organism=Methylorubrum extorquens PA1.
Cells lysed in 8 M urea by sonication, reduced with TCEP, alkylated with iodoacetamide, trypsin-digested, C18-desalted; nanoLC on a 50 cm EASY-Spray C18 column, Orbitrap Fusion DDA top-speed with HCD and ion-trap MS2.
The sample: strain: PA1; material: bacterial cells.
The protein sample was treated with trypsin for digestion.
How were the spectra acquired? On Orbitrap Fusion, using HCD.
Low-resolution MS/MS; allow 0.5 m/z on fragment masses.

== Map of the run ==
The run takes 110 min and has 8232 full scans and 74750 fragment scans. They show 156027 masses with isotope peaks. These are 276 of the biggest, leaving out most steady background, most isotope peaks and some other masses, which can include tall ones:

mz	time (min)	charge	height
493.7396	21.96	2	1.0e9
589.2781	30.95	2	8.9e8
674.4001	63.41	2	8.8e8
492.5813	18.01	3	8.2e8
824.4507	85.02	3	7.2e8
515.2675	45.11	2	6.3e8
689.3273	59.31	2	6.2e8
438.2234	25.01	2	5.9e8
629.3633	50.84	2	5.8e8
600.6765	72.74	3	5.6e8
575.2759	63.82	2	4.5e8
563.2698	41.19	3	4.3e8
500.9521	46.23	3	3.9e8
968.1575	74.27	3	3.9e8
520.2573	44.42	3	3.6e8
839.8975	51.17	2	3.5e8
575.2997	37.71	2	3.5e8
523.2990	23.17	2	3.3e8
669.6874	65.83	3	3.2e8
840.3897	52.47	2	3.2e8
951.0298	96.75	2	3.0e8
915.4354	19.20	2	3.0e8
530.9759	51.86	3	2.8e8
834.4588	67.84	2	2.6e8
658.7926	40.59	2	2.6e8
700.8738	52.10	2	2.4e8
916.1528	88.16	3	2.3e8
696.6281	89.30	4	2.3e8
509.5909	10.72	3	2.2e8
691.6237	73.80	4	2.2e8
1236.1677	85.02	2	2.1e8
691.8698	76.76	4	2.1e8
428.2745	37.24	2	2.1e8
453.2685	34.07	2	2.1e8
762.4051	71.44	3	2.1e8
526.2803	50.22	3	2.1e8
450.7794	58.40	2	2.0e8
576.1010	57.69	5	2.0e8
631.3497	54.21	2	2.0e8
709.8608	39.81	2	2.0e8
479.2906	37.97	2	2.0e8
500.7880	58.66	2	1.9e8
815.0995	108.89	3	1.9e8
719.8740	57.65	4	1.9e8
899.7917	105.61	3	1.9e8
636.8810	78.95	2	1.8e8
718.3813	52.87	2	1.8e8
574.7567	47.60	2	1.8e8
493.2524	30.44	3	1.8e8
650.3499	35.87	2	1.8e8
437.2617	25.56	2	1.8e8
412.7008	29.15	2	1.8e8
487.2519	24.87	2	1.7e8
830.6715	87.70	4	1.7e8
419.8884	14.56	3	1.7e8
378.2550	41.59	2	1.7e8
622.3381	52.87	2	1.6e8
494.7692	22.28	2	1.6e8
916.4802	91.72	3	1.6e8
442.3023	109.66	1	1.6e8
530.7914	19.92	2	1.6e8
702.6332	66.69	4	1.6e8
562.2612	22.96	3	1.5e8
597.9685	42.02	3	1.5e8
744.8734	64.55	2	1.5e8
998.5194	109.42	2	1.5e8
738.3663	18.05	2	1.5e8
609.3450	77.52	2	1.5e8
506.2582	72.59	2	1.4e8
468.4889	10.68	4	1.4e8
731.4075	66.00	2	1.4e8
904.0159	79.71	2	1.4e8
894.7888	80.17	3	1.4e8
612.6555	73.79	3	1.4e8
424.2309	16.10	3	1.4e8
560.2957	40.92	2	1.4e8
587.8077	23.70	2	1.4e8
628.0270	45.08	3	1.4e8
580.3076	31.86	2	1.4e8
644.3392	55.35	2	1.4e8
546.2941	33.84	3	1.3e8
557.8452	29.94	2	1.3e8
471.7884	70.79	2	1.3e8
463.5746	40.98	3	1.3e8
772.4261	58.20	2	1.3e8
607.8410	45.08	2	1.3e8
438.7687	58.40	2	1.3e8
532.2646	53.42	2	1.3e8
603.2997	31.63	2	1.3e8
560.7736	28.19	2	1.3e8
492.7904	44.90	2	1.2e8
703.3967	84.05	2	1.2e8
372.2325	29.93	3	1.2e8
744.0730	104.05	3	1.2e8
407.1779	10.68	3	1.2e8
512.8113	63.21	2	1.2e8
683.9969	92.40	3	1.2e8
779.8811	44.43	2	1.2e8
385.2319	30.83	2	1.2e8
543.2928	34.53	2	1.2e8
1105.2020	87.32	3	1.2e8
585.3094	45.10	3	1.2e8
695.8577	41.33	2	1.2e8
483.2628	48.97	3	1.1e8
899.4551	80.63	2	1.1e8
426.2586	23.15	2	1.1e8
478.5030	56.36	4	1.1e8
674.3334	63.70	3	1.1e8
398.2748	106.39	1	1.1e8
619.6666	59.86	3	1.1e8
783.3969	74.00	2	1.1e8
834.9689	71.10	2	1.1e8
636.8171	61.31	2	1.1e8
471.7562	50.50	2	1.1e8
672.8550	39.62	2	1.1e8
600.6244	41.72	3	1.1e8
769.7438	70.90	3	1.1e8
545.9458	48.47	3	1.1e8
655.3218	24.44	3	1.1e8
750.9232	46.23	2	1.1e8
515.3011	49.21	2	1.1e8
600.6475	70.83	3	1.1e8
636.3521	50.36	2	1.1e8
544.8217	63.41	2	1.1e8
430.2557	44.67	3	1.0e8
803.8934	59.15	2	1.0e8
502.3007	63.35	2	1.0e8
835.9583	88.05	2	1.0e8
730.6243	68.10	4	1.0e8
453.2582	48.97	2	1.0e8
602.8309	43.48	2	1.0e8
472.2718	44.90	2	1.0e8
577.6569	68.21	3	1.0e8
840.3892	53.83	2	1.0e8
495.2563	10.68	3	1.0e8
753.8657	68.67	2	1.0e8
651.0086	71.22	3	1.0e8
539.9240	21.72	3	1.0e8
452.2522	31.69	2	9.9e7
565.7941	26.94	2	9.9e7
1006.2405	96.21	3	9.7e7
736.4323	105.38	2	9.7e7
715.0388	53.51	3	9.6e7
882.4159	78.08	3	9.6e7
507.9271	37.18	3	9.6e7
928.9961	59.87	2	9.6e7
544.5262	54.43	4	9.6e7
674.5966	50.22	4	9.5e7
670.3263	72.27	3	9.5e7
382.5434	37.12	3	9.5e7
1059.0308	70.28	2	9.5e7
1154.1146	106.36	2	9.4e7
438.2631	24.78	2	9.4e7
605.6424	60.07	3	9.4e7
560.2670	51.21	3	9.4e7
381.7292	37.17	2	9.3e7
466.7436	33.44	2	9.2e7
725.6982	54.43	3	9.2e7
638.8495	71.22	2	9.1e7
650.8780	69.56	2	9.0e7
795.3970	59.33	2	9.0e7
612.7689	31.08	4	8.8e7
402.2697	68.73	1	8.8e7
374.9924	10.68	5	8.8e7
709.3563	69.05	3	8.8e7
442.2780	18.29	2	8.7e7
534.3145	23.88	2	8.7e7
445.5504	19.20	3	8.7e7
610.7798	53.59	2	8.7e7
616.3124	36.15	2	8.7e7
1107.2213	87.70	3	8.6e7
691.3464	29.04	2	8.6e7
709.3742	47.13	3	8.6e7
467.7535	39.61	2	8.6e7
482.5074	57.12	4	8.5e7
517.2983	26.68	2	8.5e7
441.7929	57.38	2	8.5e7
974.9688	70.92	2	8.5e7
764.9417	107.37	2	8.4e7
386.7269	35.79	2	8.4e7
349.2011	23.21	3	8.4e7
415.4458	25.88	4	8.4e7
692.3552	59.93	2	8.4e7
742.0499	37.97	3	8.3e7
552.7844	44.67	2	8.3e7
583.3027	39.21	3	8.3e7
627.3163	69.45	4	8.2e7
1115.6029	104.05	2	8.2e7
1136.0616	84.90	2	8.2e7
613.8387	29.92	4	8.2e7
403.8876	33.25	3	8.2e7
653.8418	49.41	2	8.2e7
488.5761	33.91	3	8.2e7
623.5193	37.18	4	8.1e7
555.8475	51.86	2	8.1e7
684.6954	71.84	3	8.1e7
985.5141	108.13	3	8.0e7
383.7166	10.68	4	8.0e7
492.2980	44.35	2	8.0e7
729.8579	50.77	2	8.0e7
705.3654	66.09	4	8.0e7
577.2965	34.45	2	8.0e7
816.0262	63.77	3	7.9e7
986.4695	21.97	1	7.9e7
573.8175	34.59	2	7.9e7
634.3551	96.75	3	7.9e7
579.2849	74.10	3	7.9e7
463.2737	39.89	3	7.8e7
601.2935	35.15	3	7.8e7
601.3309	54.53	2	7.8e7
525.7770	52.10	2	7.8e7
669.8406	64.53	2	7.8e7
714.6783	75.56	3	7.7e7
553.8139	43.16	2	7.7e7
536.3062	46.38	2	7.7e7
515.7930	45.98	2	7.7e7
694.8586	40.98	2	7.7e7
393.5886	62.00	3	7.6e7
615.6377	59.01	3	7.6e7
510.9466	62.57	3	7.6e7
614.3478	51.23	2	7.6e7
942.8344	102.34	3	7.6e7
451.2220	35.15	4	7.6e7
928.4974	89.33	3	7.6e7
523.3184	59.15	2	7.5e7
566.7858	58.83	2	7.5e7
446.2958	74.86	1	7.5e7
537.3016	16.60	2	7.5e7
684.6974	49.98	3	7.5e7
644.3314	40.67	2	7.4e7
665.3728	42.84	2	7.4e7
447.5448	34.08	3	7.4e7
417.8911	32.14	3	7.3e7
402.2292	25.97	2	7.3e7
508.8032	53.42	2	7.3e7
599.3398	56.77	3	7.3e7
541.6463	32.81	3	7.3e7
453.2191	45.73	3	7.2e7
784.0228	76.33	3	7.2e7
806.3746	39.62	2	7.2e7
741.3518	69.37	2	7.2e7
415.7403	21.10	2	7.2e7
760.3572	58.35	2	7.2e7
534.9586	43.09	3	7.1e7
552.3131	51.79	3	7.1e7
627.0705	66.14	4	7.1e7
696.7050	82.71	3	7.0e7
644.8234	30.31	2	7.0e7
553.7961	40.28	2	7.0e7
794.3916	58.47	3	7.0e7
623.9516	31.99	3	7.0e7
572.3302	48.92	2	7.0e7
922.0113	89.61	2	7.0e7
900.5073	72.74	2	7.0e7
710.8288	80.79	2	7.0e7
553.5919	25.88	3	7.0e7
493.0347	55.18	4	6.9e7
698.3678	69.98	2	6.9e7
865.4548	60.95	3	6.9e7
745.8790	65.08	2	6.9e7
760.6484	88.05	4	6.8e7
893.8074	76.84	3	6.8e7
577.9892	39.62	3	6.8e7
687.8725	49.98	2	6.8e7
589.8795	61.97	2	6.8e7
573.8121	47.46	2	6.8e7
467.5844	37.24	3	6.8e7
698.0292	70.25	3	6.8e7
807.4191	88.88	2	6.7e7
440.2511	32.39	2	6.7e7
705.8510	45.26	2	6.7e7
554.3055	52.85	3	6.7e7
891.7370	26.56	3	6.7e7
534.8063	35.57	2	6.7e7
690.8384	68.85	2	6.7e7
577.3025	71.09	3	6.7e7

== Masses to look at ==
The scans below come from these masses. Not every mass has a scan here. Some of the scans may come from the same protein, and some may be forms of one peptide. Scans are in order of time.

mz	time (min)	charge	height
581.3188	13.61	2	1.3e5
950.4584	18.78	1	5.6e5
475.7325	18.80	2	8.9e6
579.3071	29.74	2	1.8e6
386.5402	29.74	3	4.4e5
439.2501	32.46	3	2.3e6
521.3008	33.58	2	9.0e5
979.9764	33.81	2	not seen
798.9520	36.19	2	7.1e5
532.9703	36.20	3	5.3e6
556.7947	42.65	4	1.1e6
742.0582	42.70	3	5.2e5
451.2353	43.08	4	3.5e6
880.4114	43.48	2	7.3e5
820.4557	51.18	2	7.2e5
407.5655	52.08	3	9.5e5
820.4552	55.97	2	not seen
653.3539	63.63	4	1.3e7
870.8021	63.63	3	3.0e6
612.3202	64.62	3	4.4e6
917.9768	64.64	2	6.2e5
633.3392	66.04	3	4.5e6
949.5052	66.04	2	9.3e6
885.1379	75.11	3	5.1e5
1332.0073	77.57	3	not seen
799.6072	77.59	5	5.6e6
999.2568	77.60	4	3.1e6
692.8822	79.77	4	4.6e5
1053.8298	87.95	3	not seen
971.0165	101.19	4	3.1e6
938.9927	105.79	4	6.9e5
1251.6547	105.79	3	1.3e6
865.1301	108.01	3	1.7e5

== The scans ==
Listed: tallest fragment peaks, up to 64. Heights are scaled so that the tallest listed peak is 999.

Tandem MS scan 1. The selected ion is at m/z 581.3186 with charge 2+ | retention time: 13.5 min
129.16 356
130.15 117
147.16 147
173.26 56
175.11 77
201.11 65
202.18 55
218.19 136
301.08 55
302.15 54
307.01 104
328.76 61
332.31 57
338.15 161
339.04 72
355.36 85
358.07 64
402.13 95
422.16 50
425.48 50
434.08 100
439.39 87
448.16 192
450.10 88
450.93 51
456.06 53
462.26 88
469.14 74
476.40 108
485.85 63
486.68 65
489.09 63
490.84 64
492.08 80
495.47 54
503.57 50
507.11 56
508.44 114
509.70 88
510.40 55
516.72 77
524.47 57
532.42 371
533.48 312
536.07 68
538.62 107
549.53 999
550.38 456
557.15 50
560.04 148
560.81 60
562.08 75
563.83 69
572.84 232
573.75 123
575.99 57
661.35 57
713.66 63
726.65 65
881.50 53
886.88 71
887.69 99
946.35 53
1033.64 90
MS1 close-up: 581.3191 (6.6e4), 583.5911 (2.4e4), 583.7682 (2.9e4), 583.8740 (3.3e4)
Fragment ions:
- y1 +K, 147.16
- y2 +A, 218.19
- y10, 1033.64
- b4, 462.26
- b6 +QA, 661.35
- y1-H2O, 129.16
- y2-NH3, 201.11
- b10++ or y10-H2O++, 508.44
Proposed peptides:
1. KM[Oxidation]GEQAVALAK 90%
Protein: propionyl-CoA carboxylase (Mchl_3221, B7KT29, Methylorubrum extorquens)

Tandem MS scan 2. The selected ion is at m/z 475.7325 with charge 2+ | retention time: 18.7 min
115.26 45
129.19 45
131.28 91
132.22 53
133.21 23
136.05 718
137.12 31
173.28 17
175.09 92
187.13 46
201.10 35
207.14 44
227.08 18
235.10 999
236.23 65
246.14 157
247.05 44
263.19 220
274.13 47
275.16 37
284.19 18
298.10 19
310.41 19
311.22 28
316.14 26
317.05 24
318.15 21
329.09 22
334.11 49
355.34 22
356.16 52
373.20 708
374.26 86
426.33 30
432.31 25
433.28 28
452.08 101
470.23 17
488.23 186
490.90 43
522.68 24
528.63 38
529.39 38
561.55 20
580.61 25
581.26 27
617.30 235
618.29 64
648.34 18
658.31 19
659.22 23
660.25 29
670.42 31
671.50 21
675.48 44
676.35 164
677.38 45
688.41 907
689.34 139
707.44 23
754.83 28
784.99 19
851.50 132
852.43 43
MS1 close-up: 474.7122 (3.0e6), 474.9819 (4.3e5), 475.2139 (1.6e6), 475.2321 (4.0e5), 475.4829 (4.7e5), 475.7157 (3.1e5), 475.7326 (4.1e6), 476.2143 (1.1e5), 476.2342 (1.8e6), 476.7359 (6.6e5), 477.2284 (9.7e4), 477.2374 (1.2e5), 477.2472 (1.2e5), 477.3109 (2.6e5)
Fragment ions:
- y1 +R, 175.09
- y3 +PT, 373.20
- y4 +D, 488.23
- y5 +E, 617.30
- y6 +A, 688.41
- y7 +Y, 851.50
- b2 +VY, 263.19
- b3 +A, 334.11
- y3-NH3, 356.16
- y4-H2O, 470.23
- b2-NH3, 246.14
- b3-H2O, 316.14
- a2, 235.10
- Y immonium, 136.05
- y3 iso1, 374.26
- y5 iso1, 618.29
- y6 iso1, 689.34
- y7 iso1, 852.43
Proposed peptides:
1. VYAEDPTR 99%
Protein: propionyl-CoA carboxylase (Mchl_3221, B7KT29, Methylorubrum extorquens)

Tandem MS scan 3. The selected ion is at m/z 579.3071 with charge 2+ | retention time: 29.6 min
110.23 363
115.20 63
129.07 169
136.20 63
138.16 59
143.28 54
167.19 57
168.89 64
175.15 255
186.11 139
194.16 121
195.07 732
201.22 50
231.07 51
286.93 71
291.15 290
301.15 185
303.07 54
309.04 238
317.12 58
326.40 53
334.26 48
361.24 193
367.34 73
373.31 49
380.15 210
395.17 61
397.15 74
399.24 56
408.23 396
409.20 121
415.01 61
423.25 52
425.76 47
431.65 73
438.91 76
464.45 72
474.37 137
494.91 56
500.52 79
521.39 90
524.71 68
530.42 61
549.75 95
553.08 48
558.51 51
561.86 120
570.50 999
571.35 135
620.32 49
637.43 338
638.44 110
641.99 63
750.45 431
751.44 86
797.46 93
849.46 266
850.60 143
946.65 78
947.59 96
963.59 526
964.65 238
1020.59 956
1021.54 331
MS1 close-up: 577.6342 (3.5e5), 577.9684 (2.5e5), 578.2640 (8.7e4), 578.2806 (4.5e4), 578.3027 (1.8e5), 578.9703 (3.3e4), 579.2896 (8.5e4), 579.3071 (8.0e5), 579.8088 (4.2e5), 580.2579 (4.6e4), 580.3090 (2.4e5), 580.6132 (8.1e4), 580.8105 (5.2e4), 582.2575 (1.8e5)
Fragment ions:
- y1 +R, 175.15
- y3 +GE, 361.24
- y4 +L, 474.37
- y5 +Y, 637.43
- y6 +I, 750.45
- y7 +V, 849.46
- y8 +N, 963.59
- y9 +G, 1020.59
- b2 +HG, 195.07
- b3 +N, 309.04
- b4 +V, 408.23
- b5 +I, 521.39
- b7 +YL, 797.46
- y5-NH3, 620.32
- b3-H2O, 291.15
- a2, 167.19
- a4, 380.15
- prec-H2O++, 570.50
- Y immonium, 136.20
- b4 iso1, 409.20
- y5 iso1, 638.44
- y6 iso1, 751.44
- y7 iso1, 850.60
- y8 iso1, 964.65
- y9 iso1, 1021.54
Proposed peptides:
1. HGNVIYLGER 99%
Protein: propionyl-CoA carboxylase (Mchl_3221, B7KT29, Methylorubrum extorquens)

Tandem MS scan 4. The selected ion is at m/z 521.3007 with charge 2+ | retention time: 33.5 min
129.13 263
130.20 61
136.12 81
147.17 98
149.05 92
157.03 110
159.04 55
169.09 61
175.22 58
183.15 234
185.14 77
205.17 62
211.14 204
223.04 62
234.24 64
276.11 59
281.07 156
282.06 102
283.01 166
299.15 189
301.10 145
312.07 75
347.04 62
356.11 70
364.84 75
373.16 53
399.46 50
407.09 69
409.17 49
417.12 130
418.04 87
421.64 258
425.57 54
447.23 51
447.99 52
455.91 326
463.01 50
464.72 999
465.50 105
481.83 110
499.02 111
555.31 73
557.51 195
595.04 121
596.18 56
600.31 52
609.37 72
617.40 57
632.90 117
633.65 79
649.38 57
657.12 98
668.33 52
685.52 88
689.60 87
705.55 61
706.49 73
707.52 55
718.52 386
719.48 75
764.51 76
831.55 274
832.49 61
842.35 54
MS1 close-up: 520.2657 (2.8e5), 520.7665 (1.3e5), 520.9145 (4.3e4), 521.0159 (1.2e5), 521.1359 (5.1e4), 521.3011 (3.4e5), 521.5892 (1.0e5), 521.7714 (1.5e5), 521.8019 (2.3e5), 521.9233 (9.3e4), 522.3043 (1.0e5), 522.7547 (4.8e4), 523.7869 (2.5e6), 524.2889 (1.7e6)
Fragment ions:
- y1 +K, 147.17
- y5, 617.40
- y6 +T, 718.52
- y7 +L, 831.55
- y8++ +P, 464.72
- b2 +LP, 211.14
- b6, 668.33
- y1-H2O, 129.13
- y5-NH3, 600.31
- y8-H2O++, 455.91
- a2, 183.15
- y6 iso1, 719.48
- y7 iso1, 832.49
Proposed peptides:
1. LPLTQDQVK 95%
Protein: propionyl-CoA carboxylase (Mchl_3221, B7KT29, Methylorubrum extorquens)

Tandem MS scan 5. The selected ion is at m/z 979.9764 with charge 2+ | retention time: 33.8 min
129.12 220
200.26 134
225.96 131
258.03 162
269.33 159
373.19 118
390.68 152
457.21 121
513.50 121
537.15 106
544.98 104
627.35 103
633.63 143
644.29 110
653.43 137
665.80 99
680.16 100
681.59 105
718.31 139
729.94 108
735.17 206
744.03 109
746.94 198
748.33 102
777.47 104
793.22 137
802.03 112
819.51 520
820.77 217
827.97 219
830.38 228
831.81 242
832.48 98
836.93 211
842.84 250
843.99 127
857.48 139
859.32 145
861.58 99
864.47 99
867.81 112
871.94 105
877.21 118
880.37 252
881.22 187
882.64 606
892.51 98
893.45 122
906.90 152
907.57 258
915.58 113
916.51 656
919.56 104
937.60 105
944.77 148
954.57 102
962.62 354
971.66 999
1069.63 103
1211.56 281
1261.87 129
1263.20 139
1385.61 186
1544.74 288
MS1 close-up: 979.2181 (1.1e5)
Fragment ions:
- y6, 777.47
- y7 +D, 892.51
- y10 +FGD, 1211.56
- y12 +SS, 1385.61
- y15++ +EAS, 836.93
- y16++ +S, 880.37
- y17++ +K, 944.77
- b2 +AK, 200.26
- b8, 748.33
- y1-H2O, 129.12
- b3-H2O, 269.33
- b7-NH3, 644.29
Proposed peptides:
1. AKSEASSSFGDDRVFVEK 99%
Protein: propionyl-CoA carboxylase (Mchl_3221, B7KT29, Methylorubrum extorquens)

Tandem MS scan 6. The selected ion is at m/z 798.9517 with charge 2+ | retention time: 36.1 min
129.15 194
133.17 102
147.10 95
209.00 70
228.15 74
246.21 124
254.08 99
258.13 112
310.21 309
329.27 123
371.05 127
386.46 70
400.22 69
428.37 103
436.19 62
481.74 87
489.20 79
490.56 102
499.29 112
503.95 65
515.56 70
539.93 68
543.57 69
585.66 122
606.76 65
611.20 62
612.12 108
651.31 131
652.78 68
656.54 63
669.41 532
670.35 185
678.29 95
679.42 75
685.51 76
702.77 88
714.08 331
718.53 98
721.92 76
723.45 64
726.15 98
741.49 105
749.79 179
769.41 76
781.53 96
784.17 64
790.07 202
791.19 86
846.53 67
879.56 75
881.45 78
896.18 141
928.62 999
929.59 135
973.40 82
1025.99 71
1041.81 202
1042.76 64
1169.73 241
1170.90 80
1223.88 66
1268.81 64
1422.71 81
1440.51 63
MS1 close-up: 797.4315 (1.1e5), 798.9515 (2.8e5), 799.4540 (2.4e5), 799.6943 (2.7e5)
Against scan 4, the neutral mass is about 555.30 Da heavier. Shared peaks include scan 4's y1 and y6. Shifted by that mass: scan 4's b6 to 1223.88 (b12 here).
Fragment ions:
- y1 +K, 147.10
- y2 +V, 246.21
- y4 +DQ, 489.20
- y6 +TQ, 718.53
- y8 +PL, 928.62
- y9 +L, 1041.81
- y10 +K, 1169.73
- y10++, 585.66
- y13++ +AGE, 714.08
- y14++ +A, 749.79
- b5, 428.37
- b7 +KL, 669.41
- b9 +PL, 879.56
- b12 +TQD, 1223.88
- b14++ +QV, 726.15
- y1-H2O, 129.15
- y2-H2O, 228.15
- a5, 400.22
- prec-H2O++, 790.07
- b7 iso1, 670.35
- y8 iso1, 929.59
- y9 iso1, 1042.76
- y10 iso1, 1170.90
Proposed peptides:
1. VAAGEKLPLTQDQVK 99%
Protein: propionyl-CoA carboxylase (Mchl_3221, B7KT29, Methylorubrum extorquens)

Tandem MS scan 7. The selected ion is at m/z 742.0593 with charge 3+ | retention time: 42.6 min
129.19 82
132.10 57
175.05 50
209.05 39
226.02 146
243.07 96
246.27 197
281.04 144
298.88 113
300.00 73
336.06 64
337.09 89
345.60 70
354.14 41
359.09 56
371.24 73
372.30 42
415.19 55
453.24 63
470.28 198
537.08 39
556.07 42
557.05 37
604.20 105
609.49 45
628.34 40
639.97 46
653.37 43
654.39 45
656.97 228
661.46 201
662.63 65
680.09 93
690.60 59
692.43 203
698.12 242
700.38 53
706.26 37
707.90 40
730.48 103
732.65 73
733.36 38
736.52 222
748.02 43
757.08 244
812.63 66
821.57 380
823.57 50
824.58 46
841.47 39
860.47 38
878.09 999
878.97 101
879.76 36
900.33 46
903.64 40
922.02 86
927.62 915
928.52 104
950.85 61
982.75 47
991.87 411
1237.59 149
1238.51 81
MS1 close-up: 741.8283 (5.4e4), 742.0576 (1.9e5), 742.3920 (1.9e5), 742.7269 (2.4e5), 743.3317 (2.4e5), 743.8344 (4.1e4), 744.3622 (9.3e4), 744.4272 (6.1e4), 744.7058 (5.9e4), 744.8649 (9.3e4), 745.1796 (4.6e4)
Fragment ions:
- y1 +R, 175.05
- y4++ +ETR, 281.04
- y11++, 656.97
- y12++ +A, 692.43
- y13++ +E, 757.08
- y14++ +E, 821.57
- y15++ +I, 878.09
- y16++ +V, 927.62
- y17++ +K, 991.87
- y17+++, 661.46
- b2 +NQ, 243.07
- b3 +K, 371.24
- b4 +V, 470.28
- b7 +IEE, 841.47
- y3-NH3, 415.19
- b2-NH3, 226.02
- b3-NH3, 354.14
- b4-NH3, 453.24
Proposed peptides:
1. NQKVIEEAPSPLLDEETRR 99%
Protein: propionyl-CoA carboxylase (Mchl_3221, B7KT29, Methylorubrum extorquens)

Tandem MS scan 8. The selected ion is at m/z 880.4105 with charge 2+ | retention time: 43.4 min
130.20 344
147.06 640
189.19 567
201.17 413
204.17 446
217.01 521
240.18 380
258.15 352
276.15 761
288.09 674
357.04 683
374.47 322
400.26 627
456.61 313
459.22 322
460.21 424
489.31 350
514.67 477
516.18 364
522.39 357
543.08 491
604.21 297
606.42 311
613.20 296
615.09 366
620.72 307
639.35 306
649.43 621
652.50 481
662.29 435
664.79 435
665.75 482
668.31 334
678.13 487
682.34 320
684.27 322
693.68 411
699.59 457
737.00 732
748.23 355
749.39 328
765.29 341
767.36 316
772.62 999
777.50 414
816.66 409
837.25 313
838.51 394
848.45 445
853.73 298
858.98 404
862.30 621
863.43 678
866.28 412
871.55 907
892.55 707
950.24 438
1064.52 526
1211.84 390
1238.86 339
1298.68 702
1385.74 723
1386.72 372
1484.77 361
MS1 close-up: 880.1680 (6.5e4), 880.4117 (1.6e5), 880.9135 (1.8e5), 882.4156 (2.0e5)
Against scan 5, the neutral mass is about 199.13 Da lighter. Shared peaks include scan 5's y6, y7, y10 and y12. Moved by the same mass, divided by the ion's charge: scan 5's y15++ to 737.00 (y13++ here).
Fragment ions:
- y1 +K, 147.06
- y2 +E, 276.15
- y4 +FV, 522.39
- y6 +RV, 777.50
- y7 +D, 892.55
- y9 +GD, 1064.52
- y10 +F, 1211.84
- y10++, 606.42
- y11 +S, 1298.68
- y12 +S, 1385.74
- y13++ +S, 737.00
- y14++ +A, 772.62
- b2 +SE, 217.01
- b3 +A, 288.09
- b14, 1484.77
- y5-NH3, 604.21
- a2, 189.19
- prec-H2O++, 871.55
- y12 iso1, 1386.72
Proposed peptides:
1. SEASSSFGDDRVFVEK 99%
Protein: propionyl-CoA carboxylase (Mchl_3221, B7KT29, Methylorubrum extorquens)

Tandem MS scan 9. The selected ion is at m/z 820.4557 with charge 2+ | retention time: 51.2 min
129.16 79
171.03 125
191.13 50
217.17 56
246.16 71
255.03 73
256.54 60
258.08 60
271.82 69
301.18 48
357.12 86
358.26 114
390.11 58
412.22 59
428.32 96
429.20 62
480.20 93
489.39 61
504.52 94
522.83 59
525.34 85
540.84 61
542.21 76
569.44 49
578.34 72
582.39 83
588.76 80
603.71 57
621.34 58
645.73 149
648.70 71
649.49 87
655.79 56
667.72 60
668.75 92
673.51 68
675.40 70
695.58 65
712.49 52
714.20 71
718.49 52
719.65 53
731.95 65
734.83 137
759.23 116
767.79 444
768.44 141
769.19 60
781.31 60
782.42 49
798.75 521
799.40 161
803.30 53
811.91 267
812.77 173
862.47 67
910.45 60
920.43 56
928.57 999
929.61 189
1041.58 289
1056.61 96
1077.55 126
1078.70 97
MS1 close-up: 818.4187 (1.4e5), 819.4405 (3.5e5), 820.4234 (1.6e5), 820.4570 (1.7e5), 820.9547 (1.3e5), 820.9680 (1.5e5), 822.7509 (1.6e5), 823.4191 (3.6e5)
Compared with scan 6, the neutral mass is about 43.01 Da heavier. Shared peaks include that scan's b5, y2, y4, y6, y8 and y9. Moved by the same mass: that scan's b7 to 712.49.
Fragment ions:
- y2 +VK, 246.16
- y4 +DQ, 489.39
- y6 +TQ, 718.49
- y8 +PL, 928.57
- y9 +L, 1041.58
- b2 +VA, 171.03
- b5 +AGE, 428.32
- b7 +K[Carbamyl]L, 712.49
- y1-H2O, 129.16
- y8-H2O, 910.45
- b6-NH3, 582.39
- y3-NH3 or b7++, 357.12
- y8 iso1, 929.61
Proposed peptides:
1. VAAGEK[Carbamyl]LPLTQDQVK 90%
Protein: propionyl-CoA carboxylase (Mchl_3221, B7KT29, Methylorubrum extorquens)

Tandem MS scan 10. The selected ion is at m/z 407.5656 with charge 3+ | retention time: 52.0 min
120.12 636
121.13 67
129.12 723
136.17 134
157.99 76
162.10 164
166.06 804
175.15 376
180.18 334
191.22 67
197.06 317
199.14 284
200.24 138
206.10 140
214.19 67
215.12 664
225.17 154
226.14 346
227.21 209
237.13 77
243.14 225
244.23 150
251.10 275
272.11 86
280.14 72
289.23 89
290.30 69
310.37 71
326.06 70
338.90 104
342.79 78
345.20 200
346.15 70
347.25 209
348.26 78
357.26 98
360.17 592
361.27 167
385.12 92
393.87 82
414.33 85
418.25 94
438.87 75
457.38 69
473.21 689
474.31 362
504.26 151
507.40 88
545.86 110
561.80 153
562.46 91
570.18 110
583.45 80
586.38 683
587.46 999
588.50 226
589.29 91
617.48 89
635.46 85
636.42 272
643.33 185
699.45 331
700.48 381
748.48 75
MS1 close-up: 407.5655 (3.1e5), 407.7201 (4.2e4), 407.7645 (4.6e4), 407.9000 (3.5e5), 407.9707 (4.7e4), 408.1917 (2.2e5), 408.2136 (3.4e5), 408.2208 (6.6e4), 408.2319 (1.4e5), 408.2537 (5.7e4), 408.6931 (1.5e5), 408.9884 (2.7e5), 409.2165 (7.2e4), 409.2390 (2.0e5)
Fragment ions:
- y1 +R, 175.15
- y2 +N, 289.23
- y3 +A, 360.17
- y4 +I, 473.21
- y4++, 237.13
- y5 +L, 586.38
- y6 +I, 699.45
- y7++ +K, 414.33
- b5, 635.46
- b6 +L, 748.48
- y2-NH3, 272.11
- b4-H2O, 504.26
- a2, 251.10
- F immonium, 120.12
- y3 iso1, 361.27
Proposed peptides:
1. MFDKILIANR 99%
Protein: propionyl-CoA carboxylase (Mchl_3221, B7KT29, Methylorubrum extorquens)

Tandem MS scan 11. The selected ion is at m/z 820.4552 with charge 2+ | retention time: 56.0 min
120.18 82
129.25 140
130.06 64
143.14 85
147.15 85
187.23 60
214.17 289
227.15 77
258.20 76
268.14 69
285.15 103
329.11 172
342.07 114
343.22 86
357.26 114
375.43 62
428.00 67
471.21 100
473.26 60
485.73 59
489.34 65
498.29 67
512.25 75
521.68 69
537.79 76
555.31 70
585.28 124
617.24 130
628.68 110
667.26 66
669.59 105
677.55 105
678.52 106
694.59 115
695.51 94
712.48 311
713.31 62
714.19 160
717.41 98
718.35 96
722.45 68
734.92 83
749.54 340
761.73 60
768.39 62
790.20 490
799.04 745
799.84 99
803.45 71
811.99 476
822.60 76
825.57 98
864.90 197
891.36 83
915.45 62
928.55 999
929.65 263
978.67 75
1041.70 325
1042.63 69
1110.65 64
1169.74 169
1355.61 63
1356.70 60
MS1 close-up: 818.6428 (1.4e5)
Same precursor as scan 9, but 5 min later. A modification may sit on another residue here, which would move the fragments between the two sites. The peaks in common include scan 9's b7, y4, y8 and y9.
Fragment ions:
- y1 +K, 147.15
- y4 +DQV, 489.34
- y5 +Q, 617.24
- y8 +PLT, 928.55
- y9 +L, 1041.70
- y10 +K, 1169.74
- y10++, 585.28
- y12++ +GE, 678.52
- y13++ +A, 714.19
- y14++ +A, 749.54
- b1 +[Carbamyl]-V, 143.14
- b2 +A, 214.17
- b3 +A, 285.15
- b4 +G, 342.07
- b5 +E, 471.21
- b7 +KL, 712.48
- y3-NH3, 357.26
- y12-H2O++, 669.59
- b3-NH3, 268.14
- b7 iso1, 713.31
- y8 iso1, 929.65
- y9 iso1, 1042.63
Proposed peptides:
1. [Carbamyl]-VAAGEKLPLTQDQVK 85%
Protein: propionyl-CoA carboxylase (Mchl_3221, B7KT29, Methylorubrum extorquens)

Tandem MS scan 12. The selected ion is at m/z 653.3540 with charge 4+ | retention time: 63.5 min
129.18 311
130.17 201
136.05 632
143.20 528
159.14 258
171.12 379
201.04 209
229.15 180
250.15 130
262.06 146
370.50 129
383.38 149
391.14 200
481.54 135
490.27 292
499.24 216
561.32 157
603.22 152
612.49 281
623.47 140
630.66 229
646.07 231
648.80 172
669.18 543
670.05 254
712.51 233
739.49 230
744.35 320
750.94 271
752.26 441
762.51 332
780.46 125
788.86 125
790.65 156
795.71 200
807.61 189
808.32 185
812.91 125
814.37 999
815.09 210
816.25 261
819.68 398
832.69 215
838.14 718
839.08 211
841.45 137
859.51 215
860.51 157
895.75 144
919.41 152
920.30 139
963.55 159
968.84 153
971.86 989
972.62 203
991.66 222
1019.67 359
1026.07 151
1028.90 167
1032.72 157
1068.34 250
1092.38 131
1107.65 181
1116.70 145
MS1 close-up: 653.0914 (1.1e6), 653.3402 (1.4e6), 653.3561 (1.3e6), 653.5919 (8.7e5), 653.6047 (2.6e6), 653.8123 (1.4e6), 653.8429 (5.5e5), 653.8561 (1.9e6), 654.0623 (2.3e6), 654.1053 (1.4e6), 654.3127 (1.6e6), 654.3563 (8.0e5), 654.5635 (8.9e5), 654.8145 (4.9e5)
Fragment ions:
- y2 +SR, 262.06
- y3 +E, 391.14
- y4 +V, 490.27
- y5 +A, 561.32
- y8 +DGW, 919.41
- y9 +L, 1032.72
- y13++, 752.26
- y14++ +Q, 816.25
- y17++ +PLT, 971.86
- y19++ +KL, 1092.38
- y22+++ +AGE, 814.37
- b2 +VA, 171.12
- b7, 669.18
- b12++, 612.49
- b10-NH3, 963.55
- a2, 143.20
- b17+++ or b12-H2O++, 603.22
- W immonium, 159.14
- b7 iso1, 670.05
Proposed peptides:
1. VAAGEKLPLTQDQVKLDGWAVESR 99%
Protein: propionyl-CoA carboxylase (Mchl_3221, B7KT29, Methylorubrum extorquens)

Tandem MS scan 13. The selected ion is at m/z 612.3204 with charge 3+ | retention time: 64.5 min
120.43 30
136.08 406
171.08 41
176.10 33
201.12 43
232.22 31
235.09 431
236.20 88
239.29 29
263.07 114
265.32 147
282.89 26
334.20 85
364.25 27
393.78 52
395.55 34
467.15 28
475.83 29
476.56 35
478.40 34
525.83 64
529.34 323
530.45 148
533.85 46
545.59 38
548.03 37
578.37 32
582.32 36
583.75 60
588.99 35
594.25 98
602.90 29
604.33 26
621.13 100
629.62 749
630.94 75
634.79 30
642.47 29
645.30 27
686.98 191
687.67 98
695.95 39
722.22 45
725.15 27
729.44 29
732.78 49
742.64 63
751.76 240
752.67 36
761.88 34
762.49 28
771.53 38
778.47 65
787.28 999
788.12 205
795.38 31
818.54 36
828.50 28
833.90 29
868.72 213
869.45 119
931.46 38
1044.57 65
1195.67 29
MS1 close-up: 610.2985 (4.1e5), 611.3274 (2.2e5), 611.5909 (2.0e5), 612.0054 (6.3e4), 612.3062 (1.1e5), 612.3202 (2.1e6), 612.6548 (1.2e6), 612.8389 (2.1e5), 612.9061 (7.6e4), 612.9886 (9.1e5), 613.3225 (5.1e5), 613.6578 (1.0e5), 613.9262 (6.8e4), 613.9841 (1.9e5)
Fragment ions:
- y2 +GR, 232.22
- y5 +PSI, 529.34
- y5++, 265.32
- y6 +L, 642.47
- y11++, 629.62
- y12++ +D, 686.98
- y13++ +E, 751.76
- y14++ +A, 787.28
- y15++ +Y, 868.72
- b2 +VY, 263.07
- b3 +A, 334.20
- b5 +ED, 578.37
- y7-H2O, 771.53
- a2, 235.09
- Y immonium, 136.08
Proposed peptides:
1. VYAEDPTRNFLPSIGR 99%
Protein: propionyl-CoA carboxylase (Mchl_3221, B7KT29, Methylorubrum extorquens)

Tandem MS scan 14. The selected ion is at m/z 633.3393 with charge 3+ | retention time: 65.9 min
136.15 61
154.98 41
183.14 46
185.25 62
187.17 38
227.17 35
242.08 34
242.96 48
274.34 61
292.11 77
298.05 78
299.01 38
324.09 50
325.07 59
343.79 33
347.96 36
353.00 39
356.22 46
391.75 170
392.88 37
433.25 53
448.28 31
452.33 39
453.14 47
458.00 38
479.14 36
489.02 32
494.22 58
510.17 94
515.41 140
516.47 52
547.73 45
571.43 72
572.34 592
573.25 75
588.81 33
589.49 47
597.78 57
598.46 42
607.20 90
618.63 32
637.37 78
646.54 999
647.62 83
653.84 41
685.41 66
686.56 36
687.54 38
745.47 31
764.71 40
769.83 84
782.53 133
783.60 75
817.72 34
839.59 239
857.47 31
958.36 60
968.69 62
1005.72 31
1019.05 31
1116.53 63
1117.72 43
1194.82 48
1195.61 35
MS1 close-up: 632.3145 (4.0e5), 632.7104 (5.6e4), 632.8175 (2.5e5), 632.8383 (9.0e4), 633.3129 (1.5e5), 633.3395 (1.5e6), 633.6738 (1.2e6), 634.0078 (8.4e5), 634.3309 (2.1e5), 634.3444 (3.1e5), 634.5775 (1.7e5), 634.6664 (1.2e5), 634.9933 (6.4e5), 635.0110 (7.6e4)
Fragment ions:
- y2 +VR, 274.34
- y5 +GAI, 515.41
- y6 +G, 572.34
- y7 +L, 685.41
- y8 +P, 782.53
- y8++, 391.75
- y9 +G, 839.59
- y10 +E, 968.69
- y12 +PE, 1194.82
- y13++ +P, 646.54
- b10, 1116.53
- a2, 187.17
- b5 or b11++, 607.20
- Y immonium, 136.15
- y5 iso1, 516.47
- y6 iso1, 573.25
- y7 iso1, 686.56
- y8 iso1, 783.60
- b10 iso1, 1117.72
Proposed peptides:
1. LTTYQPPEEGPLGGAIVR 99%
Protein: propionyl-CoA carboxylase (Mchl_3221, B7KT29, Methylorubrum extorquens)

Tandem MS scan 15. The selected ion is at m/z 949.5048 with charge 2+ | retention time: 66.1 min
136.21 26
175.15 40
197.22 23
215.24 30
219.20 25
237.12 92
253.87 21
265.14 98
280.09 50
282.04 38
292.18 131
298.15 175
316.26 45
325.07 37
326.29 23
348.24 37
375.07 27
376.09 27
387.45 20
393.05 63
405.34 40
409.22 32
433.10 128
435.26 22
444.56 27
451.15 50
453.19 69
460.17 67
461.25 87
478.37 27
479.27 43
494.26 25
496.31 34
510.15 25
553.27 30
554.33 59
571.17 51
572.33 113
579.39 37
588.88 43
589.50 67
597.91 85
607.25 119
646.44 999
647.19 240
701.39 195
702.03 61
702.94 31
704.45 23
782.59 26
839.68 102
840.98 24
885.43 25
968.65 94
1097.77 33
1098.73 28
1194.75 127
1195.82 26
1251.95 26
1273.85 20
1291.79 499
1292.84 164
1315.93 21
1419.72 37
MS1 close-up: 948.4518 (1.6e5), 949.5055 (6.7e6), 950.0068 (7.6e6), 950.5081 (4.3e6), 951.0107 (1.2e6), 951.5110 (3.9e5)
The same neutral mass as scan 14, at another charge and at about the same time. The peaks in common include that scan's y6, y8, y9, y10, y12 and y13++.
Fragment ions:
- y1 +R, 175.15
- y3 +IV, 387.45
- y6 +GGA, 572.33
- y8 +PL, 782.59
- y9 +G, 839.68
- y10 +E, 968.65
- y11 +E, 1097.77
- y12 +P, 1194.75
- y12++, 597.91
- y13 +P, 1291.79
- y13++, 646.44
- y14 +Q, 1419.72
- b2 +LT, 215.24
- b3 +T, 316.26
- b4 +Y, 479.27
- b5 +Q, 607.25
- b6 +P, 704.45
- y6-H2O, 554.33
- y13-H2O, 1273.85
- y14-H2O++, 701.39
- b2-H2O, 197.22
- b3-H2O, 298.15
- b4-H2O, 461.25
- a5, 579.39
- Y immonium, 136.21
- y12 iso1, 1195.82
- y13 iso1, 1292.84
Proposed peptides:
1. LTTYQPPEEGPLGGAIVR 99%
Protein: propionyl-CoA carboxylase (Mchl_3221, B7KT29, Methylorubrum extorquens)

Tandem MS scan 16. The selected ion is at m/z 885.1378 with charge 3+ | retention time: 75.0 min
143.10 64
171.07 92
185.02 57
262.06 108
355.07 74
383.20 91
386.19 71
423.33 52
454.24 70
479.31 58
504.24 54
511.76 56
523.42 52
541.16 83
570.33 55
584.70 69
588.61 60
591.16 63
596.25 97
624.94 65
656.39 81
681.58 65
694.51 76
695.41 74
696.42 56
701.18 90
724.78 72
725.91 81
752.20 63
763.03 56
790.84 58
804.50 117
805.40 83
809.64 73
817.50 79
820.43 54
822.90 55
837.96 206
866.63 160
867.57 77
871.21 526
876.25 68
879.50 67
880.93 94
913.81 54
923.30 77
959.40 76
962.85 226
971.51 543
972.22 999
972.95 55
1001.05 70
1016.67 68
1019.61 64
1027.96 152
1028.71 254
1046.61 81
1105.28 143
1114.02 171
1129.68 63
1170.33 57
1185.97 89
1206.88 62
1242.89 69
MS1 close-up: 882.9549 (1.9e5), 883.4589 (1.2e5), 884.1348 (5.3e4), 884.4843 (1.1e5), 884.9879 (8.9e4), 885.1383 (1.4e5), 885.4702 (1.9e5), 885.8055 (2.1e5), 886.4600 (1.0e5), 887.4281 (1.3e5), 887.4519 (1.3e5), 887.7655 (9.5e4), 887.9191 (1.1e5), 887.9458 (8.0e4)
Against scan 12, the neutral mass is about 43.00 Da heavier. Shared peaks include scan 12's b2, y2 and y17++. Moved by the same mass, divided by the ion's charge: that scan's y19++ to 1114.02.
Fragment ions:
- y2 +SR, 262.06
- y7, 804.50
- y15++, 866.63
- y17++ +PL, 971.51
- y18++ +L, 1027.96
- y19++ +K[Carbamyl], 1114.02
- y21++ +GE, 1206.88
- b2 +VA, 171.07
- a2, 143.10
- y17-H2O++ or y17-NH3++, 962.85
Proposed peptides:
1. VAAGEK[Carbamyl]LPLTQDQVKLDGWAVESR 75%
2. [Carbamyl]-VAAGEKLPLTQDQVKLDGWAVESR 10%
The doubt is over which residue is modified.
Protein: propionyl-CoA carboxylase (Mchl_3221, B7KT29, Methylorubrum extorquens)

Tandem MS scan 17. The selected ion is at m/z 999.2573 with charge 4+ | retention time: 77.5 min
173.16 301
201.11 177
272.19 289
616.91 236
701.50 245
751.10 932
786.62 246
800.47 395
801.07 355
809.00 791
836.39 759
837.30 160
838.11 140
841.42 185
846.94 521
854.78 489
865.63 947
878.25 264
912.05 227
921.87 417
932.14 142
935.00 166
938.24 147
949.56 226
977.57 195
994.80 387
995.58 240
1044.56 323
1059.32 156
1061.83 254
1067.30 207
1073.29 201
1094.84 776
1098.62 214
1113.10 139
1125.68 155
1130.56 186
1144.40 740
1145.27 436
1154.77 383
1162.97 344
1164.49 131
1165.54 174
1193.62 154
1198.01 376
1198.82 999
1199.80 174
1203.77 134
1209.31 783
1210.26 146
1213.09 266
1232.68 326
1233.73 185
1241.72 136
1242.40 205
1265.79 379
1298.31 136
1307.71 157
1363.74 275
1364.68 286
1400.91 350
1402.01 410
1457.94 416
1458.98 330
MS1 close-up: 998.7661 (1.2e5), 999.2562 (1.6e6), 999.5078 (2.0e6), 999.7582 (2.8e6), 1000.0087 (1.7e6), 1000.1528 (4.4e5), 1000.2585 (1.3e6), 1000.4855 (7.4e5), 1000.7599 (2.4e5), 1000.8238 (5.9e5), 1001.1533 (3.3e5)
Fragment ions:
- y7, 865.63
- y11, 1232.68
- y11++, 616.91
- y13 +PA, 1400.91
- y14 +G, 1457.94
- y16++ +HI, 854.78
- y20++, 1061.83
- y22++ +MA, 1162.97
- y23++ +A, 1198.01
- y25+++ +HV, 878.25
- y32+++, 1125.68
- y36+++, 1265.79
- b2 +TV, 201.11
- b3 +A, 272.19
- b11, 1193.62
- b13 +AV, 1363.74
- b14++ +H, 751.10
- b15++ +V, 800.47
- b16++ +A, 836.39
- b19++ +MAD, 994.80
- b20++ +E, 1059.32
- b21++ +A, 1094.84
- b22++ +V, 1144.40
- b23+++ +H, 809.00
- b27+++, 921.87
- b32+++, 1073.29
- b23-H2O++, 1203.77
- a2, 173.16
- y11 iso1, 1233.73
- b13 iso1, 1364.68
Proposed peptides:
1. TVAVYSDADRDAVHVAMADEAVHIGPAPAAQSYLLIEK 99%
Protein: propionyl-CoA carboxylase (Mchl_3221, B7KT29, Methylorubrum extorquens)

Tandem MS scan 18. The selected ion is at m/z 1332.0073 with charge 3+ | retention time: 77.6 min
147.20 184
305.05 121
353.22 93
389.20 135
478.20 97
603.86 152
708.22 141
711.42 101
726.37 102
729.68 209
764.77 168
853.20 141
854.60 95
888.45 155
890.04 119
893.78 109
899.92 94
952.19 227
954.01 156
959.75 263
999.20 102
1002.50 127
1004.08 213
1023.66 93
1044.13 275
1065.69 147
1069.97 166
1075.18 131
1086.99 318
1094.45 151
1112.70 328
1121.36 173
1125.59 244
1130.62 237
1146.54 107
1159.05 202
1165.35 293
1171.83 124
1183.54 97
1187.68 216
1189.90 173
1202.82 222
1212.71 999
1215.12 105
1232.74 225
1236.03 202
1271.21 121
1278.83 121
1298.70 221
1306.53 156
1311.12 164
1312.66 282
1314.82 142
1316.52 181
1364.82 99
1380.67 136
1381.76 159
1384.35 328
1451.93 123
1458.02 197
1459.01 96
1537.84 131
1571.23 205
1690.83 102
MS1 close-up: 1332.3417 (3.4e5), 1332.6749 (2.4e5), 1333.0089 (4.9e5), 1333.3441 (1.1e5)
Same neutral mass as scan 17, at another charge and at about the same time. Recurring here: scan 17's b21++, y11, y14, y16++ and y32+++.
Fragment ions:
- y1 +K, 147.20
- y3 +IE, 389.20
- y11, 1232.74
- y14 +GPA, 1458.02
- y14++, 729.68
- y15 +I, 1571.23
- y16++ +H, 854.60
- y19++ +EAV, 1004.08
- y25++, 1316.52
- y31+++, 1086.99
- y32+++ +D, 1125.59
- y37+++, 1298.70
- b21++, 1094.45
- b23++ +VH, 1212.71
- b27++, 1381.76
- b31+++, 1044.13
- b34+++ +SYL, 1165.35
- b35+++ or y34-H2O+++, 1202.82
Proposed peptides:
1. TVAVYSDADRDAVHVAMADEAVHIGPAPAAQSYLLIEK 90%
Protein: propionyl-CoA carboxylase (Mchl_3221, B7KT29, Methylorubrum extorquens)

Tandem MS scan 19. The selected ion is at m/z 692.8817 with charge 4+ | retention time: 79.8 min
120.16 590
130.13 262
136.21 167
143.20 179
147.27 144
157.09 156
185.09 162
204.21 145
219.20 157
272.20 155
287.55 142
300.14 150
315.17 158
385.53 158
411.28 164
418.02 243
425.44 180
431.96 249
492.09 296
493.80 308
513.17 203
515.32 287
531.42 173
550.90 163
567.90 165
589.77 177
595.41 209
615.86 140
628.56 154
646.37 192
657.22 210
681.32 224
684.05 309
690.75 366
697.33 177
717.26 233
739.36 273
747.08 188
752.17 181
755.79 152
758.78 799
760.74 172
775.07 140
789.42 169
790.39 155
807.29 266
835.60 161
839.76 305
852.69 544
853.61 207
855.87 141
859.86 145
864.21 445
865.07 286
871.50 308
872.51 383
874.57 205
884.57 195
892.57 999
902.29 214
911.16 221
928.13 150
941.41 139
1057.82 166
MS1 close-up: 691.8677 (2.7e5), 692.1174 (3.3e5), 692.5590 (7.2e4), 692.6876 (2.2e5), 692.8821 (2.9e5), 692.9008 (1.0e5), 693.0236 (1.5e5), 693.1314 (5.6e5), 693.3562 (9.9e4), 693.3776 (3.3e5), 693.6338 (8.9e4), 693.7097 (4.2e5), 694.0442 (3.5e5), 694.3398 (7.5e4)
Fragment ions:
- y1 +K, 147.27
- y15++, 758.78
- y17++ +PN, 864.21
- y18++ +G, 892.57
- b2 +AL, 185.09
- b6, 513.17
- b9 +IVF, 872.51
- y1-NH3, 130.13
- a2, 157.09
- F immonium, 120.16
Proposed peptides:
1. ALAEAGIVFIGPNPGAIAAMGDKIESKK 90%
Protein: propionyl-CoA carboxylase (Mchl_3221, B7KT29, Methylorubrum extorquens)

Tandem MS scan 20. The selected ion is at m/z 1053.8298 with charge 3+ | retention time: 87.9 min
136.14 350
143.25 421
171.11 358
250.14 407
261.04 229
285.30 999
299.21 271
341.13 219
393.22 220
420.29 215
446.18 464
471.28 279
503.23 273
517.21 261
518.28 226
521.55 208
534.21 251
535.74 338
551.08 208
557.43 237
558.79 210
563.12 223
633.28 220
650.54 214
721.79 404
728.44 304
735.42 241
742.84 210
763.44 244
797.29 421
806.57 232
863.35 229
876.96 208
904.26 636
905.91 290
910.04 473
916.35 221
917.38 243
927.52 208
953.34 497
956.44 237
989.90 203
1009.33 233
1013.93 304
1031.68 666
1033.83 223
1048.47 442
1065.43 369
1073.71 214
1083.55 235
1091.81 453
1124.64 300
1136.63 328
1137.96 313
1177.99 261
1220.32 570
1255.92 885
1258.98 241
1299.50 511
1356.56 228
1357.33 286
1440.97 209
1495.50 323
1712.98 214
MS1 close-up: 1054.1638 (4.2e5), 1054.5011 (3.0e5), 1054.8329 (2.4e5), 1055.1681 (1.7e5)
Fragment ions:
- y4++, 261.04
- y6 +LE, 763.44
- y8 +YF, 1073.71
- y15++, 904.26
- y16++ +V, 953.34
- y18++ +EF, 1091.81
- y18+++, 728.44
- y21++ +GTV, 1220.32
- y23++ +SA, 1299.50
- y24++ +D, 1356.56
- y26++ +NY, 1495.50
- b2 +AV, 171.11
- b3 +N, 285.30
- b5 +YD, 563.12
- b17++, 863.35
- y4-H2O, 503.23
- a4, 420.29
- a2 or b3++, 143.25
- b6-NH3 or y5-NH3, 633.28
- y5 or b6, 650.54
- y22++ or b23++, 1255.92
- Y immonium, 136.14
Proposed peptides:
1. AVNYDSAGTVEFVAGQDKSFYFLEMNTR 99%
Protein: propionyl-CoA carboxylase (Mchl_3221, B7KT29, Methylorubrum extorquens)

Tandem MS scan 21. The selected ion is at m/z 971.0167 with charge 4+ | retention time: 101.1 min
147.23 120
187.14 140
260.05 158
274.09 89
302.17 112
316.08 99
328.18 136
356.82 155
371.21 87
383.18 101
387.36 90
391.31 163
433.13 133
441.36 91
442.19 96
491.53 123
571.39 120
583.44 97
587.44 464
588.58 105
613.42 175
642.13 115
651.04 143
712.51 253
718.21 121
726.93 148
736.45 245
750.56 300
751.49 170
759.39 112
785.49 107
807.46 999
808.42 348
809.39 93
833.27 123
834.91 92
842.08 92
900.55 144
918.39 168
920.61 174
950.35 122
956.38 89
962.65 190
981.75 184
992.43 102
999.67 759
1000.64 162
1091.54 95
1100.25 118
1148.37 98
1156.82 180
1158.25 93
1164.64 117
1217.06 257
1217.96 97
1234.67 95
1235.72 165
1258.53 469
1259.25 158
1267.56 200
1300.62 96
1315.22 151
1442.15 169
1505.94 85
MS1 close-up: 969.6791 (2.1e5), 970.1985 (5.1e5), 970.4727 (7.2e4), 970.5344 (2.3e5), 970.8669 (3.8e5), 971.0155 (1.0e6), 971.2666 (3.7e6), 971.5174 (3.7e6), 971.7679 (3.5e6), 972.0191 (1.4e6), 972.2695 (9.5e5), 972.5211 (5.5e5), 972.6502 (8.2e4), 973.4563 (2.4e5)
Fragment ions:
- y1 +K, 147.23
- y3 +MI, 391.31
- y5 +PV, 587.44
- y6 +Y, 750.56
- y7 +G, 807.46
- y8 +I, 920.61
- y10 +DE, 1164.64
- y11 +A, 1235.72
- y20++, 1100.25
- y21++ +I, 1156.82
- y23++ +GV, 1234.67
- y27++, 1442.15
- b7, 613.42
- b8 +V, 712.51
- b8++, 356.82
- b10 +ST, 900.55
- b11 +V, 999.67
- b14 +PGF, 1300.62
- b14++, 651.04
- b17++ +LGV, 785.49
- b18++ +I, 842.08
- b20++ +ES, 950.35
- b25++, 1217.06
- b26++ +T, 1267.56
- b24-H2O++, 1158.25
- b26-H2O++, 1258.53
- y5 iso1, 588.58
- y6 iso1, 751.49
- y7 iso1, 808.42
- b11 iso1, 1000.64
Proposed peptides:
1. KAAAAAEVSTVPGFLGVIESPEHAVTIADEIGYPVMIK 99%
Protein: propionyl-CoA carboxylase (Mchl_3221, B7KT29, Methylorubrum extorquens) (or a close relative)

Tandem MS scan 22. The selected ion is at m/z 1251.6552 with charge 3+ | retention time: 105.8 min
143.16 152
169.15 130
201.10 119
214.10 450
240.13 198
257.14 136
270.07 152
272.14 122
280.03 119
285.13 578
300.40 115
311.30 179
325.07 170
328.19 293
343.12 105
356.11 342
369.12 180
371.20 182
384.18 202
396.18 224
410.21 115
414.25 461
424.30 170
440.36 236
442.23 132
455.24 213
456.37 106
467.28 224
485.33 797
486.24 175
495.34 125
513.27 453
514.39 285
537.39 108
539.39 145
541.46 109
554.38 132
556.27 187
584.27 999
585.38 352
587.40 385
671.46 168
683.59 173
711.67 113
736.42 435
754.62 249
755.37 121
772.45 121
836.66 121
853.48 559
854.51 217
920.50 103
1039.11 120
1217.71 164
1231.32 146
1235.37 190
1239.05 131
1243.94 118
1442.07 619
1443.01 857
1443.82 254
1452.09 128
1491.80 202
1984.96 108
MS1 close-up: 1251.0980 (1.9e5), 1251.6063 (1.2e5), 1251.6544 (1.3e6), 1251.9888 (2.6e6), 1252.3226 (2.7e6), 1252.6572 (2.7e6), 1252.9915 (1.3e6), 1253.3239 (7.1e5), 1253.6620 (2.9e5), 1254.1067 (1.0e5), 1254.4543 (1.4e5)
Against scan 21, this peptide measures about 128.09 Da lighter. Recurring here: scan 21's y5, y8 and y27++. Moved by the same mass: that scan's b7 to 485.33 (b6 here), b8 to 584.27 (b7 here), b10 to 772.45 (b9 here).
Fragment ions:
- y5, 587.40
- y8 +IGY, 920.50
- y27++, 1442.07
- b3 +AAA, 214.10
- b4 +A, 285.13
- b5 +A, 356.11
- b6 +E, 485.33
- b7 +V, 584.27
- b8 +S, 671.46
- b9 +T, 772.45
- b12++ +VPG, 513.27
- y11-H2O, 1217.71
- b6-H2O, 467.28
- b10-H2O, 853.48
- a4, 257.14
- a5, 328.19
- a7, 556.27
- b2 or b4++, 143.16
- b6 iso1, 486.24
- b7 iso1, 585.38
- b10-H2O iso1, 854.51
Proposed peptides:
1. AAAAAEVSTVPGFLGVIESPEHAVTIADEIGYPVMIK 90%
Protein: propionyl-CoA carboxylase (Mchl_3221, B7KT29, Methylorubrum extorquens) (or a close relative)

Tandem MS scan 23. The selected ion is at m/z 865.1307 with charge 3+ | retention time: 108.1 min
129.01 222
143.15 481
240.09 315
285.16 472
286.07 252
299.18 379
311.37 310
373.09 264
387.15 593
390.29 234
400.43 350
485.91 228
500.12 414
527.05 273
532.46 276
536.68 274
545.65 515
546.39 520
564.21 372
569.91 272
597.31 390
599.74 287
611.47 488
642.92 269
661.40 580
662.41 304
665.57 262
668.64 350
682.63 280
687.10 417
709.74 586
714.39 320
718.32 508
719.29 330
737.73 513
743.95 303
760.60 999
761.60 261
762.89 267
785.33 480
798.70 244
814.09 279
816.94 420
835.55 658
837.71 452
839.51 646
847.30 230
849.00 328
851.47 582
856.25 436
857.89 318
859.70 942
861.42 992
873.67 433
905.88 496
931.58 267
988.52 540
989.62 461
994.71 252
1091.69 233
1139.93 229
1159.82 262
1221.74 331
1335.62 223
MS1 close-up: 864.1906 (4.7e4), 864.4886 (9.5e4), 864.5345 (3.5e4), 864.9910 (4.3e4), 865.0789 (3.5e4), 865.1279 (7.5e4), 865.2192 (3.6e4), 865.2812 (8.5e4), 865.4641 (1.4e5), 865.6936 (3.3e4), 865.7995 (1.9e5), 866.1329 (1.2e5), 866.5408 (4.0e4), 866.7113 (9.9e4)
Fragment ions:
- y4, 532.46
- y5 +E, 661.40
- y6 +V, 760.60
- y7 +L, 873.67
- y8 +D, 988.52
- y12++, 687.10
- y14++ +EM, 816.94
- b2 +[Carbamidomethyl]-LQ, 299.18
- b10, 1221.74
- b10++, 611.47
- b12++ +IT, 718.32
- b15++ +GLD, 861.42
- a1, 143.15
- y5 iso1, 662.41
Proposed peptides:
1. [Carbamidomethyl]-LQVEHPVTEMITGLDLVELMIR 70%
Protein: propionyl-CoA carboxylase (Mchl_3221, B7KT29, Methylorubrum extorquens), if the peptide is right

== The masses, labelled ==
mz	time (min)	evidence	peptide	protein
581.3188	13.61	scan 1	KM[Oxidation]GEQAVALAK	propionyl-CoA carboxylase (B7KT29)
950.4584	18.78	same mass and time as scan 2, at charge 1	VYAEDPTR	propionyl-CoA carboxylase (B7KT29)
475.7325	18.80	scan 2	VYAEDPTR	propionyl-CoA carboxylase (B7KT29)
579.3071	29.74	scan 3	HGNVIYLGER	propionyl-CoA carboxylase (B7KT29)
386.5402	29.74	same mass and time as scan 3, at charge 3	HGNVIYLGER	propionyl-CoA carboxylase (B7KT29)
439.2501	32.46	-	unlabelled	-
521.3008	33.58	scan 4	LPLTQDQVK	propionyl-CoA carboxylase (B7KT29)
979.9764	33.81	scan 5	AKSEASSSFGDDRVFVEK	propionyl-CoA carboxylase (B7KT29)
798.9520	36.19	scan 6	VAAGEKLPLTQDQVK	propionyl-CoA carboxylase (B7KT29)
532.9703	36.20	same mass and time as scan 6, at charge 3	VAAGEKLPLTQDQVK	propionyl-CoA carboxylase (B7KT29)
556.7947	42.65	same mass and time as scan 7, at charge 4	NQKVIEEAPSPLLDEETRR	propionyl-CoA carboxylase (B7KT29)
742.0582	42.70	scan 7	NQKVIEEAPSPLLDEETRR	propionyl-CoA carboxylase (B7KT29)
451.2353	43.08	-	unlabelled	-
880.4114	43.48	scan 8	SEASSSFGDDRVFVEK	propionyl-CoA carboxylase (B7KT29)
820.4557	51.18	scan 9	VAAGEK[Carbamyl]LPLTQDQVK	propionyl-CoA carboxylase (B7KT29)
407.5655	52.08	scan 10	MFDKILIANR	propionyl-CoA carboxylase (B7KT29)
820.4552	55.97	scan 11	[Carbamyl]-VAAGEKLPLTQDQVK	propionyl-CoA carboxylase (B7KT29)
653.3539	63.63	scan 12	VAAGEKLPLTQDQVKLDGWAVESR	propionyl-CoA carboxylase (B7KT29)
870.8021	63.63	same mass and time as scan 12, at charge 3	VAAGEKLPLTQDQVKLDGWAVESR	propionyl-CoA carboxylase (B7KT29)
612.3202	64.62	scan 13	VYAEDPTRNFLPSIGR	propionyl-CoA carboxylase (B7KT29)
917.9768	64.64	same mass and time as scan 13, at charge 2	VYAEDPTRNFLPSIGR	propionyl-CoA carboxylase (B7KT29)
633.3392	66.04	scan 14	LTTYQPPEEGPLGGAIVR	propionyl-CoA carboxylase (B7KT29)
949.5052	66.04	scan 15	LTTYQPPEEGPLGGAIVR	propionyl-CoA carboxylase (B7KT29)
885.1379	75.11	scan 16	VAAGEK[Carbamyl]LPLTQDQVKLDGWAVESR (site uncertain)	propionyl-CoA carboxylase (B7KT29)
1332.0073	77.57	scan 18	TVAVYSDADRDAVHVAMADEAVHIGPAPAAQSYLLIEK	propionyl-CoA carboxylase (B7KT29)
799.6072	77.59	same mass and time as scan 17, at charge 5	TVAVYSDADRDAVHVAMADEAVHIGPAPAAQSYLLIEK	propionyl-CoA carboxylase (B7KT29)
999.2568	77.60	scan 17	TVAVYSDADRDAVHVAMADEAVHIGPAPAAQSYLLIEK	propionyl-CoA carboxylase (B7KT29)
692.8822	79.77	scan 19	ALAEAGIVFIGPNPGAIAAMGDKIESKK	propionyl-CoA carboxylase (B7KT29)
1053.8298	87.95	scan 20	AVNYDSAGTVEFVAGQDKSFYFLEMNTR	propionyl-CoA carboxylase (B7KT29)
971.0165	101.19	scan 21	KAAAAAEVSTVPGFLGVIESPEHAVTIADEIGYPVMIK	propionyl-CoA carboxylase (B7KT29) (or a close relative)
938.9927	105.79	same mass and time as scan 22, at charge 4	AAAAAEVSTVPGFLGVIESPEHAVTIADEIGYPVMIK	propionyl-CoA carboxylase (B7KT29) (or a close relative)
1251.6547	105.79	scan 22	AAAAAEVSTVPGFLGVIESPEHAVTIADEIGYPVMIK	propionyl-CoA carboxylase (B7KT29) (or a close relative)
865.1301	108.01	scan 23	[Carbamidomethyl]-LQVEHPVTEMITGLDLVELMIR (uncertain)	propionyl-CoA carboxylase (B7KT29), if the peptide is right

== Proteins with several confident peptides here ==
- Scans 1, 2, 3, 4, 5, 6, 7, 8, 9, 10, 11, 12, 13, 14, 15, 16, 17, 18, 19, 20, 21 and 22: 17 peptides of propionyl-CoA carboxylase (Mchl_3221, B7KT29, Methylorubrum extorquens). These scans cover residues 1-10, 28-65, 94-158, 184-201, 218-227, 235-292 and 315-372 of its 667 residues. 2 of the peptides could also come from a close relative. Scan 23 may belong here too.